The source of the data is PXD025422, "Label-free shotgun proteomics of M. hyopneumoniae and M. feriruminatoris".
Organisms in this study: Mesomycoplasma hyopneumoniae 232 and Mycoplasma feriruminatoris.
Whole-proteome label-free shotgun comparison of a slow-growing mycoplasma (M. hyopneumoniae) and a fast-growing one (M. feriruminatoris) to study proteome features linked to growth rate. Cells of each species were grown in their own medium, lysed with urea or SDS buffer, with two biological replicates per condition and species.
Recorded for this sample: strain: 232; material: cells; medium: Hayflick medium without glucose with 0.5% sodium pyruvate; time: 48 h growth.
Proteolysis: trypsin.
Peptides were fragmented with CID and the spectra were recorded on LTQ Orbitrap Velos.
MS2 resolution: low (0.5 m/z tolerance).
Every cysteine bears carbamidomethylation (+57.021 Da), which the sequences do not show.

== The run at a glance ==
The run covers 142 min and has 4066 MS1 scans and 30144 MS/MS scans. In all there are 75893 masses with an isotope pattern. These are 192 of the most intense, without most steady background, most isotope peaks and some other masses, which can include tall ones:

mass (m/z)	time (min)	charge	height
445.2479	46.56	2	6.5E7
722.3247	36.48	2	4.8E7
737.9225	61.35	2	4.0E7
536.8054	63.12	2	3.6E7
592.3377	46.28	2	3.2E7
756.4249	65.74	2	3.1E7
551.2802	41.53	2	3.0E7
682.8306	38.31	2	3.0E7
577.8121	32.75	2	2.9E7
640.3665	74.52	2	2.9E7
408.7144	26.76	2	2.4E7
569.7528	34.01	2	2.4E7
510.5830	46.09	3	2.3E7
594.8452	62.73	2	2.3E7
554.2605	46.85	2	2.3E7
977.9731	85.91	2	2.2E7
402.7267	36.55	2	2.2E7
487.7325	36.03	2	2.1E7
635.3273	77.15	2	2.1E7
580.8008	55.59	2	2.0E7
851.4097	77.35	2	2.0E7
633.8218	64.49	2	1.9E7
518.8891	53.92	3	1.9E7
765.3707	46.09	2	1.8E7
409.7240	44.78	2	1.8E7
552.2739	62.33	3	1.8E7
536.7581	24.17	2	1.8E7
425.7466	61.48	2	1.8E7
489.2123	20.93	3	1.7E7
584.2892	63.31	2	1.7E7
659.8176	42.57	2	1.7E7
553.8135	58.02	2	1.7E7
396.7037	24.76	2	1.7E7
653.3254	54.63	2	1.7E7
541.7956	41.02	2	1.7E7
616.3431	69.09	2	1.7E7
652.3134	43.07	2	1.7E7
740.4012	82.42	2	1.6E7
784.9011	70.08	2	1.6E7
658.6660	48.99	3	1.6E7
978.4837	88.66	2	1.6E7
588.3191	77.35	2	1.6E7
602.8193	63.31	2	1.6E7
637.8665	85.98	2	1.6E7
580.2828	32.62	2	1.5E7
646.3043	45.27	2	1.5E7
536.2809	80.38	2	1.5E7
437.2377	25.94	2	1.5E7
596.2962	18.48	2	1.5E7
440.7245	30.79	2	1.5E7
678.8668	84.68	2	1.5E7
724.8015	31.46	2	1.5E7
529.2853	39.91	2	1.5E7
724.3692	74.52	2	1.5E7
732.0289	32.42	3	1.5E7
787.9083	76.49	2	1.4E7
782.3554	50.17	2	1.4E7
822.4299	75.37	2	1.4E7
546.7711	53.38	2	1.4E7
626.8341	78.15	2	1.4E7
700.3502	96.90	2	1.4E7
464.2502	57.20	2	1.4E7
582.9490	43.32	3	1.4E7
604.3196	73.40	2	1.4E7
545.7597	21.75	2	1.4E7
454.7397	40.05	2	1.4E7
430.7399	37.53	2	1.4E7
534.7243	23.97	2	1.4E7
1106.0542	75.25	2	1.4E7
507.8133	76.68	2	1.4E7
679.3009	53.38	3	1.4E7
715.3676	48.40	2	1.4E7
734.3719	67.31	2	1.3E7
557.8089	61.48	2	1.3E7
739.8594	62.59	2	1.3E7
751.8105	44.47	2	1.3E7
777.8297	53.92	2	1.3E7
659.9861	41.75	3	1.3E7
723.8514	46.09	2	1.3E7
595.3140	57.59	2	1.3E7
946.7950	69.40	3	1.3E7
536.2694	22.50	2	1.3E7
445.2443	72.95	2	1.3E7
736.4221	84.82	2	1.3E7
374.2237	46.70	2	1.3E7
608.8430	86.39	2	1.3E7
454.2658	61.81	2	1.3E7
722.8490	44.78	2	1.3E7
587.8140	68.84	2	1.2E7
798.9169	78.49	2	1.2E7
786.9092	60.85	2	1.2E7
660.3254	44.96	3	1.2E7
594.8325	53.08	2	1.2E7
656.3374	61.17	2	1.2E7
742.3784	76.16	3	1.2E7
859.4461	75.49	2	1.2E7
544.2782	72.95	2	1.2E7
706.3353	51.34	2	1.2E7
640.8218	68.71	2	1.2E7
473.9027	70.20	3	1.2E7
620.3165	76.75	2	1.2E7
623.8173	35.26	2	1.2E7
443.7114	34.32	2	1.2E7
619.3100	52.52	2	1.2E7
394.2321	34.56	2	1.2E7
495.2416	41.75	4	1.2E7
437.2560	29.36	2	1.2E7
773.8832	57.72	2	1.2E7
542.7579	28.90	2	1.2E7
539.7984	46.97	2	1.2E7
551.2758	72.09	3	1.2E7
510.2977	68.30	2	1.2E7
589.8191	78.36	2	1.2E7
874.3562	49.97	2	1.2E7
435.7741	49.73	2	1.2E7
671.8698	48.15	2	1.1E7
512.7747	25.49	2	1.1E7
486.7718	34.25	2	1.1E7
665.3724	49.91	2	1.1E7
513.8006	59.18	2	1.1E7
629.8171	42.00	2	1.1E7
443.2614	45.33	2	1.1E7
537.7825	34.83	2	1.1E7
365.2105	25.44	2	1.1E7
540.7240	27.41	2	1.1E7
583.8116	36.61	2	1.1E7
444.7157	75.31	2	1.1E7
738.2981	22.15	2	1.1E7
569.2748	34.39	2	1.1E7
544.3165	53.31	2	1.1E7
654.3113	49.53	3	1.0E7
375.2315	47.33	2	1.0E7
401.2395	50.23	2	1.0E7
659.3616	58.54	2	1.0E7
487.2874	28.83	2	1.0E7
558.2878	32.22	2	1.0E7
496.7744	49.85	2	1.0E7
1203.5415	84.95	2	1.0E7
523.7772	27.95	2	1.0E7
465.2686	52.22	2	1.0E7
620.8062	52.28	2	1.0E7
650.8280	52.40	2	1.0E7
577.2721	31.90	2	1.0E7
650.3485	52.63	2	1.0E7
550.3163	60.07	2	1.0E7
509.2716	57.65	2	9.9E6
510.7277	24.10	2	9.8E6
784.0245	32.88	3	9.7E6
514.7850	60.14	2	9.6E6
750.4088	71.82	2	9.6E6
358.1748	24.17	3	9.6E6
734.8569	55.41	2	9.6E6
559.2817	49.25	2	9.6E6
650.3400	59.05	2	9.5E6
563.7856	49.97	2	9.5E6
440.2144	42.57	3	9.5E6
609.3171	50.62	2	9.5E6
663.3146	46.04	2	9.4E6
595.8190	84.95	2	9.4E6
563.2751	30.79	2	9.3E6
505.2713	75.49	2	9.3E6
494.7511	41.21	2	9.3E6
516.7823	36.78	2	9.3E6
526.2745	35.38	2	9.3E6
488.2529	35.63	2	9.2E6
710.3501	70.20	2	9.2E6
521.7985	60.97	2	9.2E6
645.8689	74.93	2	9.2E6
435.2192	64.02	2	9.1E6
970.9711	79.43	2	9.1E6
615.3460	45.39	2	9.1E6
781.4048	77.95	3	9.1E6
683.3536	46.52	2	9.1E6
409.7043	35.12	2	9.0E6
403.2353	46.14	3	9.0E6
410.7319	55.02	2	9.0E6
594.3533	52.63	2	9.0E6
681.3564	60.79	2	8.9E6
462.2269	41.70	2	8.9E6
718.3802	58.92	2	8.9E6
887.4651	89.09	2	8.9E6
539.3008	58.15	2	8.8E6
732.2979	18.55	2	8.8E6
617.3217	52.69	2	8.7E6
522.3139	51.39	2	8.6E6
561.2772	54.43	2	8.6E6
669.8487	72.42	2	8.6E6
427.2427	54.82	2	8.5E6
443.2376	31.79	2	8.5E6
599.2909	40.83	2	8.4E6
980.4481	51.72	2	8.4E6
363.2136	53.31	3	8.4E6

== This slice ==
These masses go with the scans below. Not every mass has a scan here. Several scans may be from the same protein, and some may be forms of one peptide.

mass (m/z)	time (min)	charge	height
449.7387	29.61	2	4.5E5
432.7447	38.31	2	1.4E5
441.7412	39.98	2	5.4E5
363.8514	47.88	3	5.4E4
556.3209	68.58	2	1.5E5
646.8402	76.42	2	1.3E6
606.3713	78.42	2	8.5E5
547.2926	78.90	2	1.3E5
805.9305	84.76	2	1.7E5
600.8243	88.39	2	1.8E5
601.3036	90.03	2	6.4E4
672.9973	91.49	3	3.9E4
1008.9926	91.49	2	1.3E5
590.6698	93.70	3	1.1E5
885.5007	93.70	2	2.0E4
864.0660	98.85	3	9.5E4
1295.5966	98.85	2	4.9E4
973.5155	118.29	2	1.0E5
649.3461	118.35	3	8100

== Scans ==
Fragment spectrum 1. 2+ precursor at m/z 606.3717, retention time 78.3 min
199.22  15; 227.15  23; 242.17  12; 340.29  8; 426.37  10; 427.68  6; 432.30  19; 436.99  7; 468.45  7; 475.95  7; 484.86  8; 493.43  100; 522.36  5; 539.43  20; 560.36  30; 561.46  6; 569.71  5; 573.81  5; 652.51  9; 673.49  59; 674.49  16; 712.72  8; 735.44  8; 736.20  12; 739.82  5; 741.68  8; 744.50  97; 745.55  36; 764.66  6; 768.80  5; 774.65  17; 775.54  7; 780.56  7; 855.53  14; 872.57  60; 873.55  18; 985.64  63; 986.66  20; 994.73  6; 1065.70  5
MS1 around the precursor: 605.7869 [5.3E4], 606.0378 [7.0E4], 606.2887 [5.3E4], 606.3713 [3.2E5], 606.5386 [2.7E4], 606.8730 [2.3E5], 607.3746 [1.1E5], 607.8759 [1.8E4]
Peak annotations:
| m/z | ion |
|---|---|
| 432.30 | y4 |
| 560.36 | y5 +Q |
| 673.49 | y6 +I |
| 744.50 | y7 +A |
| 872.57 | y8 +Q |
| 436.99 | y8²⁺ |
| 985.64 | y9 +I |
| 493.43 | y9²⁺ |
| 227.15 | b2 +LI |
| 340.29 | b3 +I |
| 468.45 | b4 +Q |
| 539.43 | b5 +A |
| 652.51 | b6 +I |
| 780.56 | b7 +Q |
| 994.73 | b9 +DV |
| 1065.70 | b10 +A |
| 855.53 | y8-NH3 |
| 522.36 | b5-NH3 |
| 199.22 | a2 |
| 561.46 | y5 isotope |
| 674.49 | y6 isotope |
| 745.55 | y7 isotope |
| 873.55 | y8 isotope |
| 986.66 | y9 isotope |
Candidates, best first:
  LIIQAIQDVAK: 99%

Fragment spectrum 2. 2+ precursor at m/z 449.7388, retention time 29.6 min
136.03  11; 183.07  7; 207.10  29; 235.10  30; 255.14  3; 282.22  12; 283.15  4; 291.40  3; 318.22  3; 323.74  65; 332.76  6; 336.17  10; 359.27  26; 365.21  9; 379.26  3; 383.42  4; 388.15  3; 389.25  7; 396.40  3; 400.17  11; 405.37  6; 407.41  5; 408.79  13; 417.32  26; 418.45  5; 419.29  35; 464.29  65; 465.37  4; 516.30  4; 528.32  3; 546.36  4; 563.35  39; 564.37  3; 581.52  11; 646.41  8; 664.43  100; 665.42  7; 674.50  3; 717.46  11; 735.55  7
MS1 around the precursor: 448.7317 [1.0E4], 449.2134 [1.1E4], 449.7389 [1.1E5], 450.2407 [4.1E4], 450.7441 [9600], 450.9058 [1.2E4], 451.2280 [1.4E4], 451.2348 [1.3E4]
Peak annotations:
| m/z | ion |
|---|---|
| 365.21 | y3 +M(+15.99)AK |
| 464.29 | y4 +V |
| 563.35 | y5 +V |
| 282.22 | y5²⁺ |
| 664.43 | y6 +T |
| 332.76 | y6²⁺ |
| 735.55 | y7 +A |
| 235.10 | b2 +YA |
| 336.17 | b3 +T |
| 546.36 | y5-NH3 |
| 646.41 | y6-H2O |
| 323.74 | y6-H2O²⁺ |
| 717.46 | y7-H2O |
| 359.27 | y7-H2O²⁺ |
| 318.22 | b3-H2O |
| 417.32 | b4-H2O |
| 516.30 | b5-H2O |
| 207.10 | a2 |
| 418.45 | b4-H2O isotope |
| 465.37 | y4 isotope |
| 564.37 | y5 isotope |
| 665.42 | y6 isotope |
Candidates, best first:
  YATVVM(+15.99)AK: 99%

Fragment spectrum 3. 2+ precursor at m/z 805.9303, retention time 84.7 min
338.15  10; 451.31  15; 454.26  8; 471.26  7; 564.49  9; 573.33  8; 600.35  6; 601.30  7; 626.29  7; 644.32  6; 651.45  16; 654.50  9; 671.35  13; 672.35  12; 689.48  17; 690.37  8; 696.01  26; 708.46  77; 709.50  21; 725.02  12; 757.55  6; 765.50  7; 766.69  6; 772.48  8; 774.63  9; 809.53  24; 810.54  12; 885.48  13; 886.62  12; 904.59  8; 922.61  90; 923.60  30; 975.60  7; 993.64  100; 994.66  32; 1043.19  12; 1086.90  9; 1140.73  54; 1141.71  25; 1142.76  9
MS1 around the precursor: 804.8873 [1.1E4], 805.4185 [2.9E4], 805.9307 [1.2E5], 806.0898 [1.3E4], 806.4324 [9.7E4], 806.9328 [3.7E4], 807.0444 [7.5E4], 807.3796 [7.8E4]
Peak annotations:
| m/z | ion |
|---|---|
| 338.15 | y2 +YR |
| 451.31 | y3 +I |
| 564.49 | y4 +I |
| 651.45 | y5 +S |
| 708.46 | y6 +G |
| 809.53 | y7 +T |
| 922.61 | y8 +L |
| 993.64 | y9 +A |
| 1140.73 | y10 +F |
| 471.26 | b5 |
| 689.48 | b7 +FA |
| 904.59 | y8-H2O |
| 975.60 | y9-H2O |
| 654.50 | y12-H2O²⁺ |
| 454.26 | b5-NH3 |
| 600.35 | b6-H2O |
| 601.30 | b6-NH3 |
| 671.35 | b7-H2O |
| 885.48 | b9-H2O |
| 709.50 | y6 isotope |
| 810.54 | y7 isotope |
| 923.60 | y8 isotope |
| 994.66 | y9 isotope |
| 1141.71 | y10 isotope |
Candidates, best first:
  IGDGQFALTGSIIYR: 99%

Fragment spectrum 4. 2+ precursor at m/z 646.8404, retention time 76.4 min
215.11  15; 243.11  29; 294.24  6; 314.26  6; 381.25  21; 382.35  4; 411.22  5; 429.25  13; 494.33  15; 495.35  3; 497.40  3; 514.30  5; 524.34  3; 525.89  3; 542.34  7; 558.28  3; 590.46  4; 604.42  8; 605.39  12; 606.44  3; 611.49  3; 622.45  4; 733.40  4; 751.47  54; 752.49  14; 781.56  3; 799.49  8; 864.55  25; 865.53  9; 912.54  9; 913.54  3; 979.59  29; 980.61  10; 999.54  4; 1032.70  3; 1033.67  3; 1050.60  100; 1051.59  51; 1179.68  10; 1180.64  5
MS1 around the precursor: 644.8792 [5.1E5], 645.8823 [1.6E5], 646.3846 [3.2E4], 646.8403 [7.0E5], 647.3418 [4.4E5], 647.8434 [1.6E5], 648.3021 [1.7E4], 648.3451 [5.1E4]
Peak annotations:
| m/z | ion |
|---|---|
| 294.24 | y2 +FK |
| 381.25 | y3 +S |
| 494.33 | y4 +L |
| 622.45 | y5 +Q |
| 751.47 | y6 +E |
| 864.55 | y7 +L |
| 979.59 | y8 +D |
| 1050.60 | y9 +A |
| 525.89 | y9²⁺ |
| 1179.68 | y10 +E |
| 590.46 | y10²⁺ |
| 243.11 | b2 +IE |
| 314.26 | b3 +A |
| 429.25 | b4 +D |
| 542.34 | b5 +L |
| 799.49 | b7 +EQ |
| 912.54 | b8 +L |
| 999.54 | b9 +S |
| 604.42 | y5-H2O |
| 605.39 | y5-NH3 |
| 733.40 | y6-H2O |
| 1032.70 | y9-H2O |
| 411.22 | b4-H2O |
| 524.34 | b5-H2O |
| 781.56 | b7-H2O |
| 215.11 | a2 |
| 514.30 | a5 |
| 382.35 | y3 isotope |
| 495.35 | y4 isotope |
| 606.44 | y5-NH3 isotope |
| 752.49 | y6 isotope |
| 865.53 | y7 isotope |
| 913.54 | b8 isotope |
| 980.61 | y8 isotope |
| 1051.59 | y9 isotope |
| 1180.64 | y10 isotope |
Candidates, best first:
  IEADLEQLSFK: 99%

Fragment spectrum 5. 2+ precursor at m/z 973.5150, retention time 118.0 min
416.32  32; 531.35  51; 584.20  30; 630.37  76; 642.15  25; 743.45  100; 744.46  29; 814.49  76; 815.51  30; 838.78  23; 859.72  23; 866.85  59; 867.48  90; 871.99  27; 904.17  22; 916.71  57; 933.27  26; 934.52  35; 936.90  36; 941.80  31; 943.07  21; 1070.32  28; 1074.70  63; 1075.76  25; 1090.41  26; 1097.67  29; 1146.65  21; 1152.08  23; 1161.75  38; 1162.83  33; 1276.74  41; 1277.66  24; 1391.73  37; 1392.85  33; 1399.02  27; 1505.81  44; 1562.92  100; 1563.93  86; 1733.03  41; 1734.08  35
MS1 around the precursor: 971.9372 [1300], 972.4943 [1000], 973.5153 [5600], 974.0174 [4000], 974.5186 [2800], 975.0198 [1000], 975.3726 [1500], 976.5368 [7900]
Peak annotations:
| m/z | ion |
|---|---|
| 416.32 | y4 |
| 531.35 | y5 +D |
| 630.37 | y6 +V |
| 743.45 | y7 +L |
| 814.49 | y8 +A |
| 1074.70 | y10 +LF |
| 1161.75 | y11 +S |
| 1276.74 | y12 +D |
| 1391.73 | y13 +D |
| 1505.81 | y14 +N |
| 1562.92 | y15 +G |
| 838.78 | y16²⁺ +I |
| 1733.03 | y17 +G |
| 866.85 | y17²⁺ |
| 916.71 | y18²⁺ +V |
| 744.46 | y7 isotope |
| 815.51 | y8 isotope |
| 1075.76 | y10 isotope |
| 1162.83 | y11 isotope |
| 1277.66 | y12 isotope |
| 1392.85 | y13 isotope |
| 1563.93 | y15 isotope |
| 1734.08 | y17 isotope |
Candidates, best first:
  NVGIGNDDSLFALVDGIVK: 99%

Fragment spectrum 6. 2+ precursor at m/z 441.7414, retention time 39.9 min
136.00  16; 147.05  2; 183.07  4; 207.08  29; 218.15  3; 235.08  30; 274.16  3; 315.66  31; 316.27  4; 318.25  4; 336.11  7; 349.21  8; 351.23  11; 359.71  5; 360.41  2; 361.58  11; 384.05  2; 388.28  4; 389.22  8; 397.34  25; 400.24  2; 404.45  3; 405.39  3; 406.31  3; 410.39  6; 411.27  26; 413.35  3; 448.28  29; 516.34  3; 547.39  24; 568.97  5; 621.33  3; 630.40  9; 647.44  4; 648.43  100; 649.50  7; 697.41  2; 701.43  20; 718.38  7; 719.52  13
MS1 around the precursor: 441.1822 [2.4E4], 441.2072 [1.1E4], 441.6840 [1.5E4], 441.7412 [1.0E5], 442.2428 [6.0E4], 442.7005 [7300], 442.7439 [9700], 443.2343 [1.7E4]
Compared with scan 2, this peptide measures about 15.99 Da lighter. The peaks in common include scan 2's b2 and b3. Shifted by that mass, divided by the ion's charge: that scan's y3 to 349.21, y4 to 448.28, y5 to 547.39, y5²⁺ to 274.16, y6 to 648.43.
Peak annotations:
| m/z | ion |
|---|---|
| 147.05 | y1 +K |
| 218.15 | y2 +A |
| 349.21 | y3 +M |
| 448.28 | y4 +V |
| 547.39 | y5 +V |
| 274.16 | y5²⁺ |
| 648.43 | y6 +T |
| 719.52 | y7 +A |
| 360.41 | y7²⁺ |
| 235.08 | b2 +YA |
| 336.11 | b3 +T |
| 630.40 | y6-H2O |
| 315.66 | y6-H2O²⁺ |
| 701.43 | y7-H2O |
| 351.23 | y7-H2O²⁺ |
| 318.25 | b3-H2O |
| 516.34 | b5-H2O |
| 647.44 | b6-H2O |
| 718.38 | b7-H2O |
| 207.08 | a2 |
| 649.50 | y6 isotope |
Candidates, best first:
  YATVVMAK: 99%

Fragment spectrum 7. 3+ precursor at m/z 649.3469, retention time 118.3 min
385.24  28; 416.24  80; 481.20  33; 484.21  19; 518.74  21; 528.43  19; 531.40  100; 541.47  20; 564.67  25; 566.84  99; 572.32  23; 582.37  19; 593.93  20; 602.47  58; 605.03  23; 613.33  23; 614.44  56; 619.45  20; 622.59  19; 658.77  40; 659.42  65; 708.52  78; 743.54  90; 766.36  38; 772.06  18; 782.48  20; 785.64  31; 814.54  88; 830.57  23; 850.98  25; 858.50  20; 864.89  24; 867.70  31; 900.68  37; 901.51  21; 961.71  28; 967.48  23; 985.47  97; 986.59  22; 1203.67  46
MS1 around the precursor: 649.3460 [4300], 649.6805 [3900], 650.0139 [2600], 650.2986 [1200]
Same neutral mass as scan 5, in a different charge state and at about the same time. Shared peaks include scan 5's y4, y5, y7 and y8.
Peak annotations:
| m/z | ion |
|---|---|
| 416.24 | y4 |
| 531.40 | y5 +D |
| 743.54 | y7 +LV |
| 814.54 | y8 +A |
| 961.71 | y9 +F |
| 481.20 | y9²⁺ |
| 985.47 | b10 |
| 566.84 | b11²⁺ +F |
| 1203.67 | b12 +A |
| 602.47 | b12²⁺ |
| 658.77 | b13²⁺ +L |
| 708.52 | b14²⁺ +V |
| 766.36 | b15²⁺ +D |
| 850.98 | b17²⁺ +GI |
| 900.68 | b18²⁺ +V |
| 613.33 | y6-NH3 |
| 967.48 | b10-H2O |
| 484.21 | b10-H2O²⁺ |
| 785.64 | b16-H2O²⁺ |
| 986.59 | b10 isotope |
Candidates, best first:
  NVGIGNDDSLFALVDGIVK: 90%

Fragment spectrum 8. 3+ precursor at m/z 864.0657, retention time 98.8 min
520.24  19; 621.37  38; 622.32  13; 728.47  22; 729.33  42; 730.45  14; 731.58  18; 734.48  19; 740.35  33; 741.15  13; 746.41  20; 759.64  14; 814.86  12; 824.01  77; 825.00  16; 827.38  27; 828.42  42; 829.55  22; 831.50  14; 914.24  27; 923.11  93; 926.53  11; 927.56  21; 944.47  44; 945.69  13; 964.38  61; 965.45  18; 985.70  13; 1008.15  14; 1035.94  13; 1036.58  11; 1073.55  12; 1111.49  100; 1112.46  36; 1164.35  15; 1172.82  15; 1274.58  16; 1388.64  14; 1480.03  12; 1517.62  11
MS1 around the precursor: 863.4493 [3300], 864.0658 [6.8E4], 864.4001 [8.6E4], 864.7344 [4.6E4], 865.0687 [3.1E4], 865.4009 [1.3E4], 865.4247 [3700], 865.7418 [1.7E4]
Peak annotations:
| m/z | ion |
|---|---|
| 520.24 | y4 |
| 621.37 | y5 +T |
| 734.48 | y6 +L |
| 964.38 | y8 +DD |
| 1111.49 | y9 +F |
| 1274.58 | y10 +Y |
| 1388.64 | y11 +N |
| 1517.62 | y12 +E |
| 759.64 | y12²⁺ |
| 824.01 | y13²⁺ +E |
| 923.11 | y15²⁺ +VV |
| 1008.15 | y17²⁺ +GI |
| 1172.82 | y20²⁺ +NTN |
| 746.41 | b7 |
| 944.47 | b9 +VV |
| 1073.55 | b10 +E |
| 740.35 | b13²⁺ +ENY |
| 985.70 | b17²⁺ |
| 1035.94 | b18²⁺ +T |
| 814.86 | y13-H2O²⁺ |
| 728.47 | b7-H2O |
| 729.33 | b7-NH3 |
| 827.38 | b8-H2O |
| 828.42 | b8-NH3 |
| 926.53 | b9-H2O |
| 927.56 | b9-NH3 |
| 731.58 | b13-H2O²⁺ |
| 622.32 | y5 isotope |
| 730.45 | b7-NH3 isotope |
| 829.55 | b8-NH3 isotope |
| 965.45 | y8 isotope |
| 1112.46 | y9 isotope |
Candidates, best first:
  VFNTNGIVVEENYFDDLTDEEK: 99%

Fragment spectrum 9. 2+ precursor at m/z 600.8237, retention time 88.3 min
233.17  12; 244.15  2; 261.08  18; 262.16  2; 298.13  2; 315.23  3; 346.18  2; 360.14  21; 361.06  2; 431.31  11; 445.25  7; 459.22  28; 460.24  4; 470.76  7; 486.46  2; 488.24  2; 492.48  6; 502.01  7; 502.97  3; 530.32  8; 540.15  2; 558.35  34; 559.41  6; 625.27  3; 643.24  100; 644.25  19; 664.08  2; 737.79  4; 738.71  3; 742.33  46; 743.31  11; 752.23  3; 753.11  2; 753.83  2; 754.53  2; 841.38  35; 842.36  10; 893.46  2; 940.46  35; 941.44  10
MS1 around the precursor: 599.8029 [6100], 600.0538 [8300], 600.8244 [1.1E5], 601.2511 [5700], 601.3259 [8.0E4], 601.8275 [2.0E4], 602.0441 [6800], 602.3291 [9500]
Peak annotations:
| m/z | ion |
|---|---|
| 643.24 | y5 |
| 742.33 | y6 +V |
| 841.38 | y7 +V |
| 940.46 | y8 +V |
| 470.76 | y8²⁺ |
| 261.08 | b2 +FI |
| 360.14 | b3 +V |
| 459.22 | b4 +V |
| 558.35 | b5 +V |
| 625.27 | y5-H2O |
| 244.15 | b2-NH3 |
| 233.17 | a2 |
| 530.32 | a5 |
| 431.31 | a4 or y3 |
| 361.06 | b3 isotope |
| 460.24 | b4 isotope |
| 559.41 | b5 isotope |
| 644.25 | y5 isotope |
| 743.31 | y6 isotope |
| 842.36 | y7 isotope |
| 941.44 | y8 isotope |
Candidates, best first:
  FIVVVPDFQH: 99%

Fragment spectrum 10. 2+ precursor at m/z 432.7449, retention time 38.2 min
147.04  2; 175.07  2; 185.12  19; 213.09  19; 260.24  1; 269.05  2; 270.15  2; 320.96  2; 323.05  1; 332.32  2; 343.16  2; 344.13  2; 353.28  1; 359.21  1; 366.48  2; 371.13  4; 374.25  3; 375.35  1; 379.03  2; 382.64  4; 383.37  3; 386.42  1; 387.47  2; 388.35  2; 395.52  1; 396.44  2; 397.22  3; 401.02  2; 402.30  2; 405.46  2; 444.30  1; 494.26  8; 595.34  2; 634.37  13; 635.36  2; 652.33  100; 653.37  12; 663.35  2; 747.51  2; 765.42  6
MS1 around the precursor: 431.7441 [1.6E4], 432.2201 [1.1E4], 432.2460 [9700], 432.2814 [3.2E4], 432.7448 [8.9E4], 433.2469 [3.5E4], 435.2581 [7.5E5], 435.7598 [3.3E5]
Peak annotations:
| m/z | ion |
|---|---|
| 397.22 | y3 +SYK |
| 494.26 | y4 +P |
| 595.34 | y5 +T |
| 652.33 | y6 +G |
| 765.42 | y7 +L |
| 383.37 | y7²⁺ |
| 213.09 | b2 +VL |
| 371.13 | b4 +GT |
| 634.37 | y6-H2O |
| 374.25 | y7-H2O²⁺ |
| 185.12 | a2 |
| 653.37 | y6 isotope |
Candidates, best first:
  VLGTPSYK: 99%

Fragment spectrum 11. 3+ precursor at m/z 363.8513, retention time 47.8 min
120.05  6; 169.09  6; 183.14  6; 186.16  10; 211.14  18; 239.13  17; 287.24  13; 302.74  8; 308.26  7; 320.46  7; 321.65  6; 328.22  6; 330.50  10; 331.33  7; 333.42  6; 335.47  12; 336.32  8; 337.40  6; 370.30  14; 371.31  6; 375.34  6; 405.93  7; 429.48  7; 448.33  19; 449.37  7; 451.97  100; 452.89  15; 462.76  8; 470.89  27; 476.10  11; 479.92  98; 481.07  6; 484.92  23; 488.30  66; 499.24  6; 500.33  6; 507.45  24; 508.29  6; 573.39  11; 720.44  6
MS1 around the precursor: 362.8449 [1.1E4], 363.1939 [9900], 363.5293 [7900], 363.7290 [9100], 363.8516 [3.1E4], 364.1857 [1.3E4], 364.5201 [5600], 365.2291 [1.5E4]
Peak annotations:
| m/z | ion |
|---|---|
| 476.10 | y4 |
| 239.13 | y4²⁺ |
| 573.39 | y5 +P |
| 287.24 | y5²⁺ |
| 720.44 | y6 +F |
| 429.48 | y7²⁺ +H |
| 479.92 | y8²⁺ +T |
| 370.30 | b3 +MTH |
| 470.89 | y8-H2O²⁺ |
| 499.24 | b4-H2O |
| 120.05 | imm F |
Candidates, best first:
  MTHFPSIEK: 70%
  other: 30%

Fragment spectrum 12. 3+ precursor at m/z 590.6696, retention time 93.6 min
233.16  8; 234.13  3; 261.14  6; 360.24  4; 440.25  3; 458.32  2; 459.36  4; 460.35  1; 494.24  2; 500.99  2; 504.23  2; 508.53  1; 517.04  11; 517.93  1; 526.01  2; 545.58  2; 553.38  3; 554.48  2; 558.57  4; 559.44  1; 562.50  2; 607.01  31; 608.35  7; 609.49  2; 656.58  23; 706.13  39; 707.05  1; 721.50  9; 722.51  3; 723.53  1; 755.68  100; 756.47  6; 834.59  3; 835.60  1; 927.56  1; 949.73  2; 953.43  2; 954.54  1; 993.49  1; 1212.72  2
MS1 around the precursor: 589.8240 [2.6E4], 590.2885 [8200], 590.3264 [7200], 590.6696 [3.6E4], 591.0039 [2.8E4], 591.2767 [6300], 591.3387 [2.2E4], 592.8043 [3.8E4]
Relative to scan 9, this peptide measures about 569.35 Da heavier. The peaks in common include that scan's b2 and b3. Shifted by that mass, divided by the ion's charge: that scan's y5 to 1212.72 (y11 here), y8²⁺ to 755.68 (y14²⁺ here).
Peak annotations:
| m/z | ion |
|---|---|
| 500.99 | y9²⁺ |
| 1212.72 | y11 +PD |
| 607.01 | y11²⁺ |
| 656.58 | y12²⁺ +V |
| 706.13 | y13²⁺ +V |
| 755.68 | y14²⁺ +V |
| 261.14 | b2 +FI |
| 360.24 | b3 +V |
| 233.16 | a2 |
Candidates, best first:
  FIVVVPDFQHSLAIGK: 90%

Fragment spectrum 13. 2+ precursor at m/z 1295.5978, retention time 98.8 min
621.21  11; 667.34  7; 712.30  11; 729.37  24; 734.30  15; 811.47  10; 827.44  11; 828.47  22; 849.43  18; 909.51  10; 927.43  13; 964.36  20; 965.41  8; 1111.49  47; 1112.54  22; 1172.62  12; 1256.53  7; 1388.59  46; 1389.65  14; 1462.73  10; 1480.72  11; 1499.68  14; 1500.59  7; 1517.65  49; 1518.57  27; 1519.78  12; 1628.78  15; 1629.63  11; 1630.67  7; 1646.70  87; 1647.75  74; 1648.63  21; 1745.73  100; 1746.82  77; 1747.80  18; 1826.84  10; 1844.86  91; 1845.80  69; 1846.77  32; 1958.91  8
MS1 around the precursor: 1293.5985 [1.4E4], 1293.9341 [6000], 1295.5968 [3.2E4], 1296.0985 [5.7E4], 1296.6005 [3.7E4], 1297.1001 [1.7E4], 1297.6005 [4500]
Same neutral mass as scan 8, at another charge and at about the same time. The peaks in common include that scan's y5, y6, y8, y9, y11, y12 and y20²⁺.
Peak annotations:
| m/z | ion |
|---|---|
| 621.21 | y5 |
| 734.30 | y6 +L |
| 849.43 | y7 +D |
| 964.36 | y8 +D |
| 1111.49 | y9 +F |
| 1388.59 | y11 +NY |
| 1517.65 | y12 +E |
| 1646.70 | y13 +E |
| 1745.73 | y14 +V |
| 1844.86 | y15 +V |
| 1172.62 | y20²⁺ |
| 1256.53 | y10-H2O |
| 1499.68 | y12-H2O |
| 1826.84 | y15-H2O |
| 729.37 | b7-NH3 |
| 827.44 | b8-H2O |
| 828.47 | b8-NH3 |
| 927.43 | b9-NH3 |
| 1462.73 | b13-NH3 |
| 965.41 | y8 isotope |
| 1112.54 | y9 isotope |
| 1389.65 | y11 isotope |
| 1518.57 | y12 isotope |
| 1647.75 | y13 isotope |
| 1746.82 | y14 isotope |
| 1845.80 | y15 isotope |
Candidates, best first:
  VFNTNGIVVEENYFDDLTDEEK: 99%

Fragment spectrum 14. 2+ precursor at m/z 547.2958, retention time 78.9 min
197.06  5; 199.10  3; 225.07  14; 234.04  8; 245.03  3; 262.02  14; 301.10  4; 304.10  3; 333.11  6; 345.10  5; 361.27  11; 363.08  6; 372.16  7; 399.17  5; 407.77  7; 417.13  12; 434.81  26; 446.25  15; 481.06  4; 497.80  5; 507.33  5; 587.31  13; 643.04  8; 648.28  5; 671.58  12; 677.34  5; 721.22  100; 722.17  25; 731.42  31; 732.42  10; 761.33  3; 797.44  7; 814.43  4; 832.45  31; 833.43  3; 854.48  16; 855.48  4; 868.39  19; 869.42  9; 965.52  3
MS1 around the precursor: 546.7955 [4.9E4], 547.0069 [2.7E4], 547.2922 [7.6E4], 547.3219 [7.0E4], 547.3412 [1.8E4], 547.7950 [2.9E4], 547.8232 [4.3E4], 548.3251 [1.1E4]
Peak annotations:
| m/z | ion |
|---|---|
| 333.11 | y3 +ASR |
| 446.25 | y4 +I |
| 731.42 | y6 +WV |
| 832.45 | y7 +T |
| 363.08 | b3 +NFT |
| 648.28 | b5 +WV |
| 761.33 | b6 +I |
| 245.03 | b2-NH3 |
| 345.10 | b3-H2O |
| 234.04 | a2 |
| 262.02 | y2 or b2 |
| 732.42 | y6 isotope |
| 833.43 | y7 isotope |
Candidates, best first:
  NFTWVIASR: 98%

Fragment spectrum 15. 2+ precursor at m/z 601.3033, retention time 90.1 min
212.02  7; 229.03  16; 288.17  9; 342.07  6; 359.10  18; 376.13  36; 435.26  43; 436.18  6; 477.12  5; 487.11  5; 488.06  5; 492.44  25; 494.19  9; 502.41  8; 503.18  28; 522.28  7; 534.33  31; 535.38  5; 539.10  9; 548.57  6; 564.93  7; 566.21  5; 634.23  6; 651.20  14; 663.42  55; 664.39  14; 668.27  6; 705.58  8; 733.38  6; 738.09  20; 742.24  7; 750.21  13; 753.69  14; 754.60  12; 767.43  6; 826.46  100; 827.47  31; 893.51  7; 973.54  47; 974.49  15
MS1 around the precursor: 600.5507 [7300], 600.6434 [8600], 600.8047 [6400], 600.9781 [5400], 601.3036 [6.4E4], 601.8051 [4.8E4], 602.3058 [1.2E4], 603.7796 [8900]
Peak annotations:
| m/z | ion |
|---|---|
| 288.17 | y2 +LR |
| 435.26 | y3 +F |
| 534.33 | y4 +V |
| 663.42 | y5 +E |
| 826.46 | y6 +Y |
| 973.54 | y7 +F |
| 229.03 | b2 +NN |
| 376.13 | b3 +F |
| 539.10 | b4 +Y |
| 668.27 | b5 +E |
| 767.43 | b6 +V |
| 212.02 | b2-NH3 |
| 359.10 | b3-NH3 |
| 522.28 | b4-NH3 |
| 651.20 | b5-NH3 |
| 750.21 | b6-NH3 |
| 436.18 | y3 isotope |
| 535.38 | y4 isotope |
| 664.39 | y5 isotope |
| 827.47 | y6 isotope |
| 974.49 | y7 isotope |
Candidates, best first:
  NNFYEVFLR: 99%

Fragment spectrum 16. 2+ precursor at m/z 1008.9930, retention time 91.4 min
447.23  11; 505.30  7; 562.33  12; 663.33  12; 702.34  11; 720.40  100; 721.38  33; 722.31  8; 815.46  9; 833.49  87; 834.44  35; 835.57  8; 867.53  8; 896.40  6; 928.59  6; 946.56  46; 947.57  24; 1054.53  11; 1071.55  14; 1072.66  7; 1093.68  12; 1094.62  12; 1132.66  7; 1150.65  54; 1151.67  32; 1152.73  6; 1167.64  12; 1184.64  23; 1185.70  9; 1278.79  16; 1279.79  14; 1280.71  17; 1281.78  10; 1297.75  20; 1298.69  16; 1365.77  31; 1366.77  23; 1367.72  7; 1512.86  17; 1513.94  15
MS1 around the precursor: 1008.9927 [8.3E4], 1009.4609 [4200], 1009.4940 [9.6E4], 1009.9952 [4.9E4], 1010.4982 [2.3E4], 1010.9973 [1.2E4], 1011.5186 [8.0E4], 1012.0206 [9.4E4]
Peak annotations:
| m/z | ion |
|---|---|
| 447.23 | y4 |
| 562.33 | y5 +D |
| 663.33 | y6 +T |
| 720.40 | y7 +G |
| 833.49 | y8 +L |
| 946.56 | y9 +I |
| 1093.68 | y10 +F |
| 1150.65 | y11 +G |
| 1278.79 | y12 +Q |
| 1365.77 | y13 +S |
| 1512.86 | y14 +F |
| 505.30 | b4 |
| 867.53 | b7 +FSQ |
| 1071.55 | b9 +GF |
| 1184.64 | b10 +I |
| 1297.75 | b11 +L |
| 702.34 | y7-H2O |
| 815.46 | y8-H2O |
| 928.59 | y9-H2O |
| 1132.66 | y11-H2O |
| 1054.53 | b9-NH3 |
| 1167.64 | b10-NH3 |
| 1280.71 | b11-NH3 |
| 896.40 | a8 |
| 721.38 | y7 isotope |
| 834.44 | y8 isotope |
| 947.57 | y9 isotope |
| 1072.66 | b9 isotope |
| 1151.67 | y11 isotope |
| 1185.70 | b10 isotope |
| 1279.79 | y12 isotope |
| 1281.78 | b11-NH3 isotope |
| 1298.69 | b11 isotope |
| 1366.77 | y13 isotope |
| 1513.94 | y14 isotope |
Candidates, best first:
  NINYFSQGFILGTDSQGR: 99%

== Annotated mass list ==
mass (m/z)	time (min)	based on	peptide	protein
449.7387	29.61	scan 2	YATVVM(+15.99)AK	rpmA
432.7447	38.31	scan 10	VLGTPSYK	dppC
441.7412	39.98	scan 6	YATVVMAK	rpmA
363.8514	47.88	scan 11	MTHFPSIEK (uncertain)	dppC, if the peptide is right
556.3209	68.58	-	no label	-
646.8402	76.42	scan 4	IEADLEQLSFK	nusA
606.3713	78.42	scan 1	LIIQAIQDVAK	nusA
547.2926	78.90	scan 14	NFTWVIASR	dppC
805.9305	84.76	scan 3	IGDGQFALTGSIIYR	rpmA
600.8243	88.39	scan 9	FIVVVPDFQH	a variant or close relative of nusA
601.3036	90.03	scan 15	NNFYEVFLR	dppC
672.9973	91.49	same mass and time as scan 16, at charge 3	NINYFSQGFILGTDSQGR	dppC
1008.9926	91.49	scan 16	NINYFSQGFILGTDSQGR	dppC
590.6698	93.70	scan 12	FIVVVPDFQHSLAIGK	a variant or close relative of nusA
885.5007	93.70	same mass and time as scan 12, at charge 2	FIVVVPDFQHSLAIGK	a variant or close relative of nusA
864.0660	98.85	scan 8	VFNTNGIVVEENYFDDLTDEEK	nusA
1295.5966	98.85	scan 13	VFNTNGIVVEENYFDDLTDEEK	nusA
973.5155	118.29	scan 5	NVGIGNDDSLFALVDGIVK	rpmA
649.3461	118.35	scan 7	NVGIGNDDSLFALVDGIVK	rpmA

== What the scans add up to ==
- Scans 1, 4, 8, 9, 12 and 13: 5 peptides of Transcription termination/antitermination protein NusA (nusA, Q5ZZV4, Mesomycoplasma hyopneumoniae) or of its close relatives.
- Scans 2, 3, 5, 6 and 7: 3 peptides of Large ribosomal subunit protein bL27 (rpmA, Q601F3, Mesomycoplasma hyopneumoniae). These scans cover residues 25-39, 50-68 and 77-84 of its 84 residues.
- Scans 10, 14, 15 and 16: 4 peptides of ABC transporter permease (dppC, A0A223M9X6, Mesomycoplasma hyopneumoniae). These scans cover residues 49-57, 97-114 and 214-230 of its 321 residues. Scan 11 may belong here too.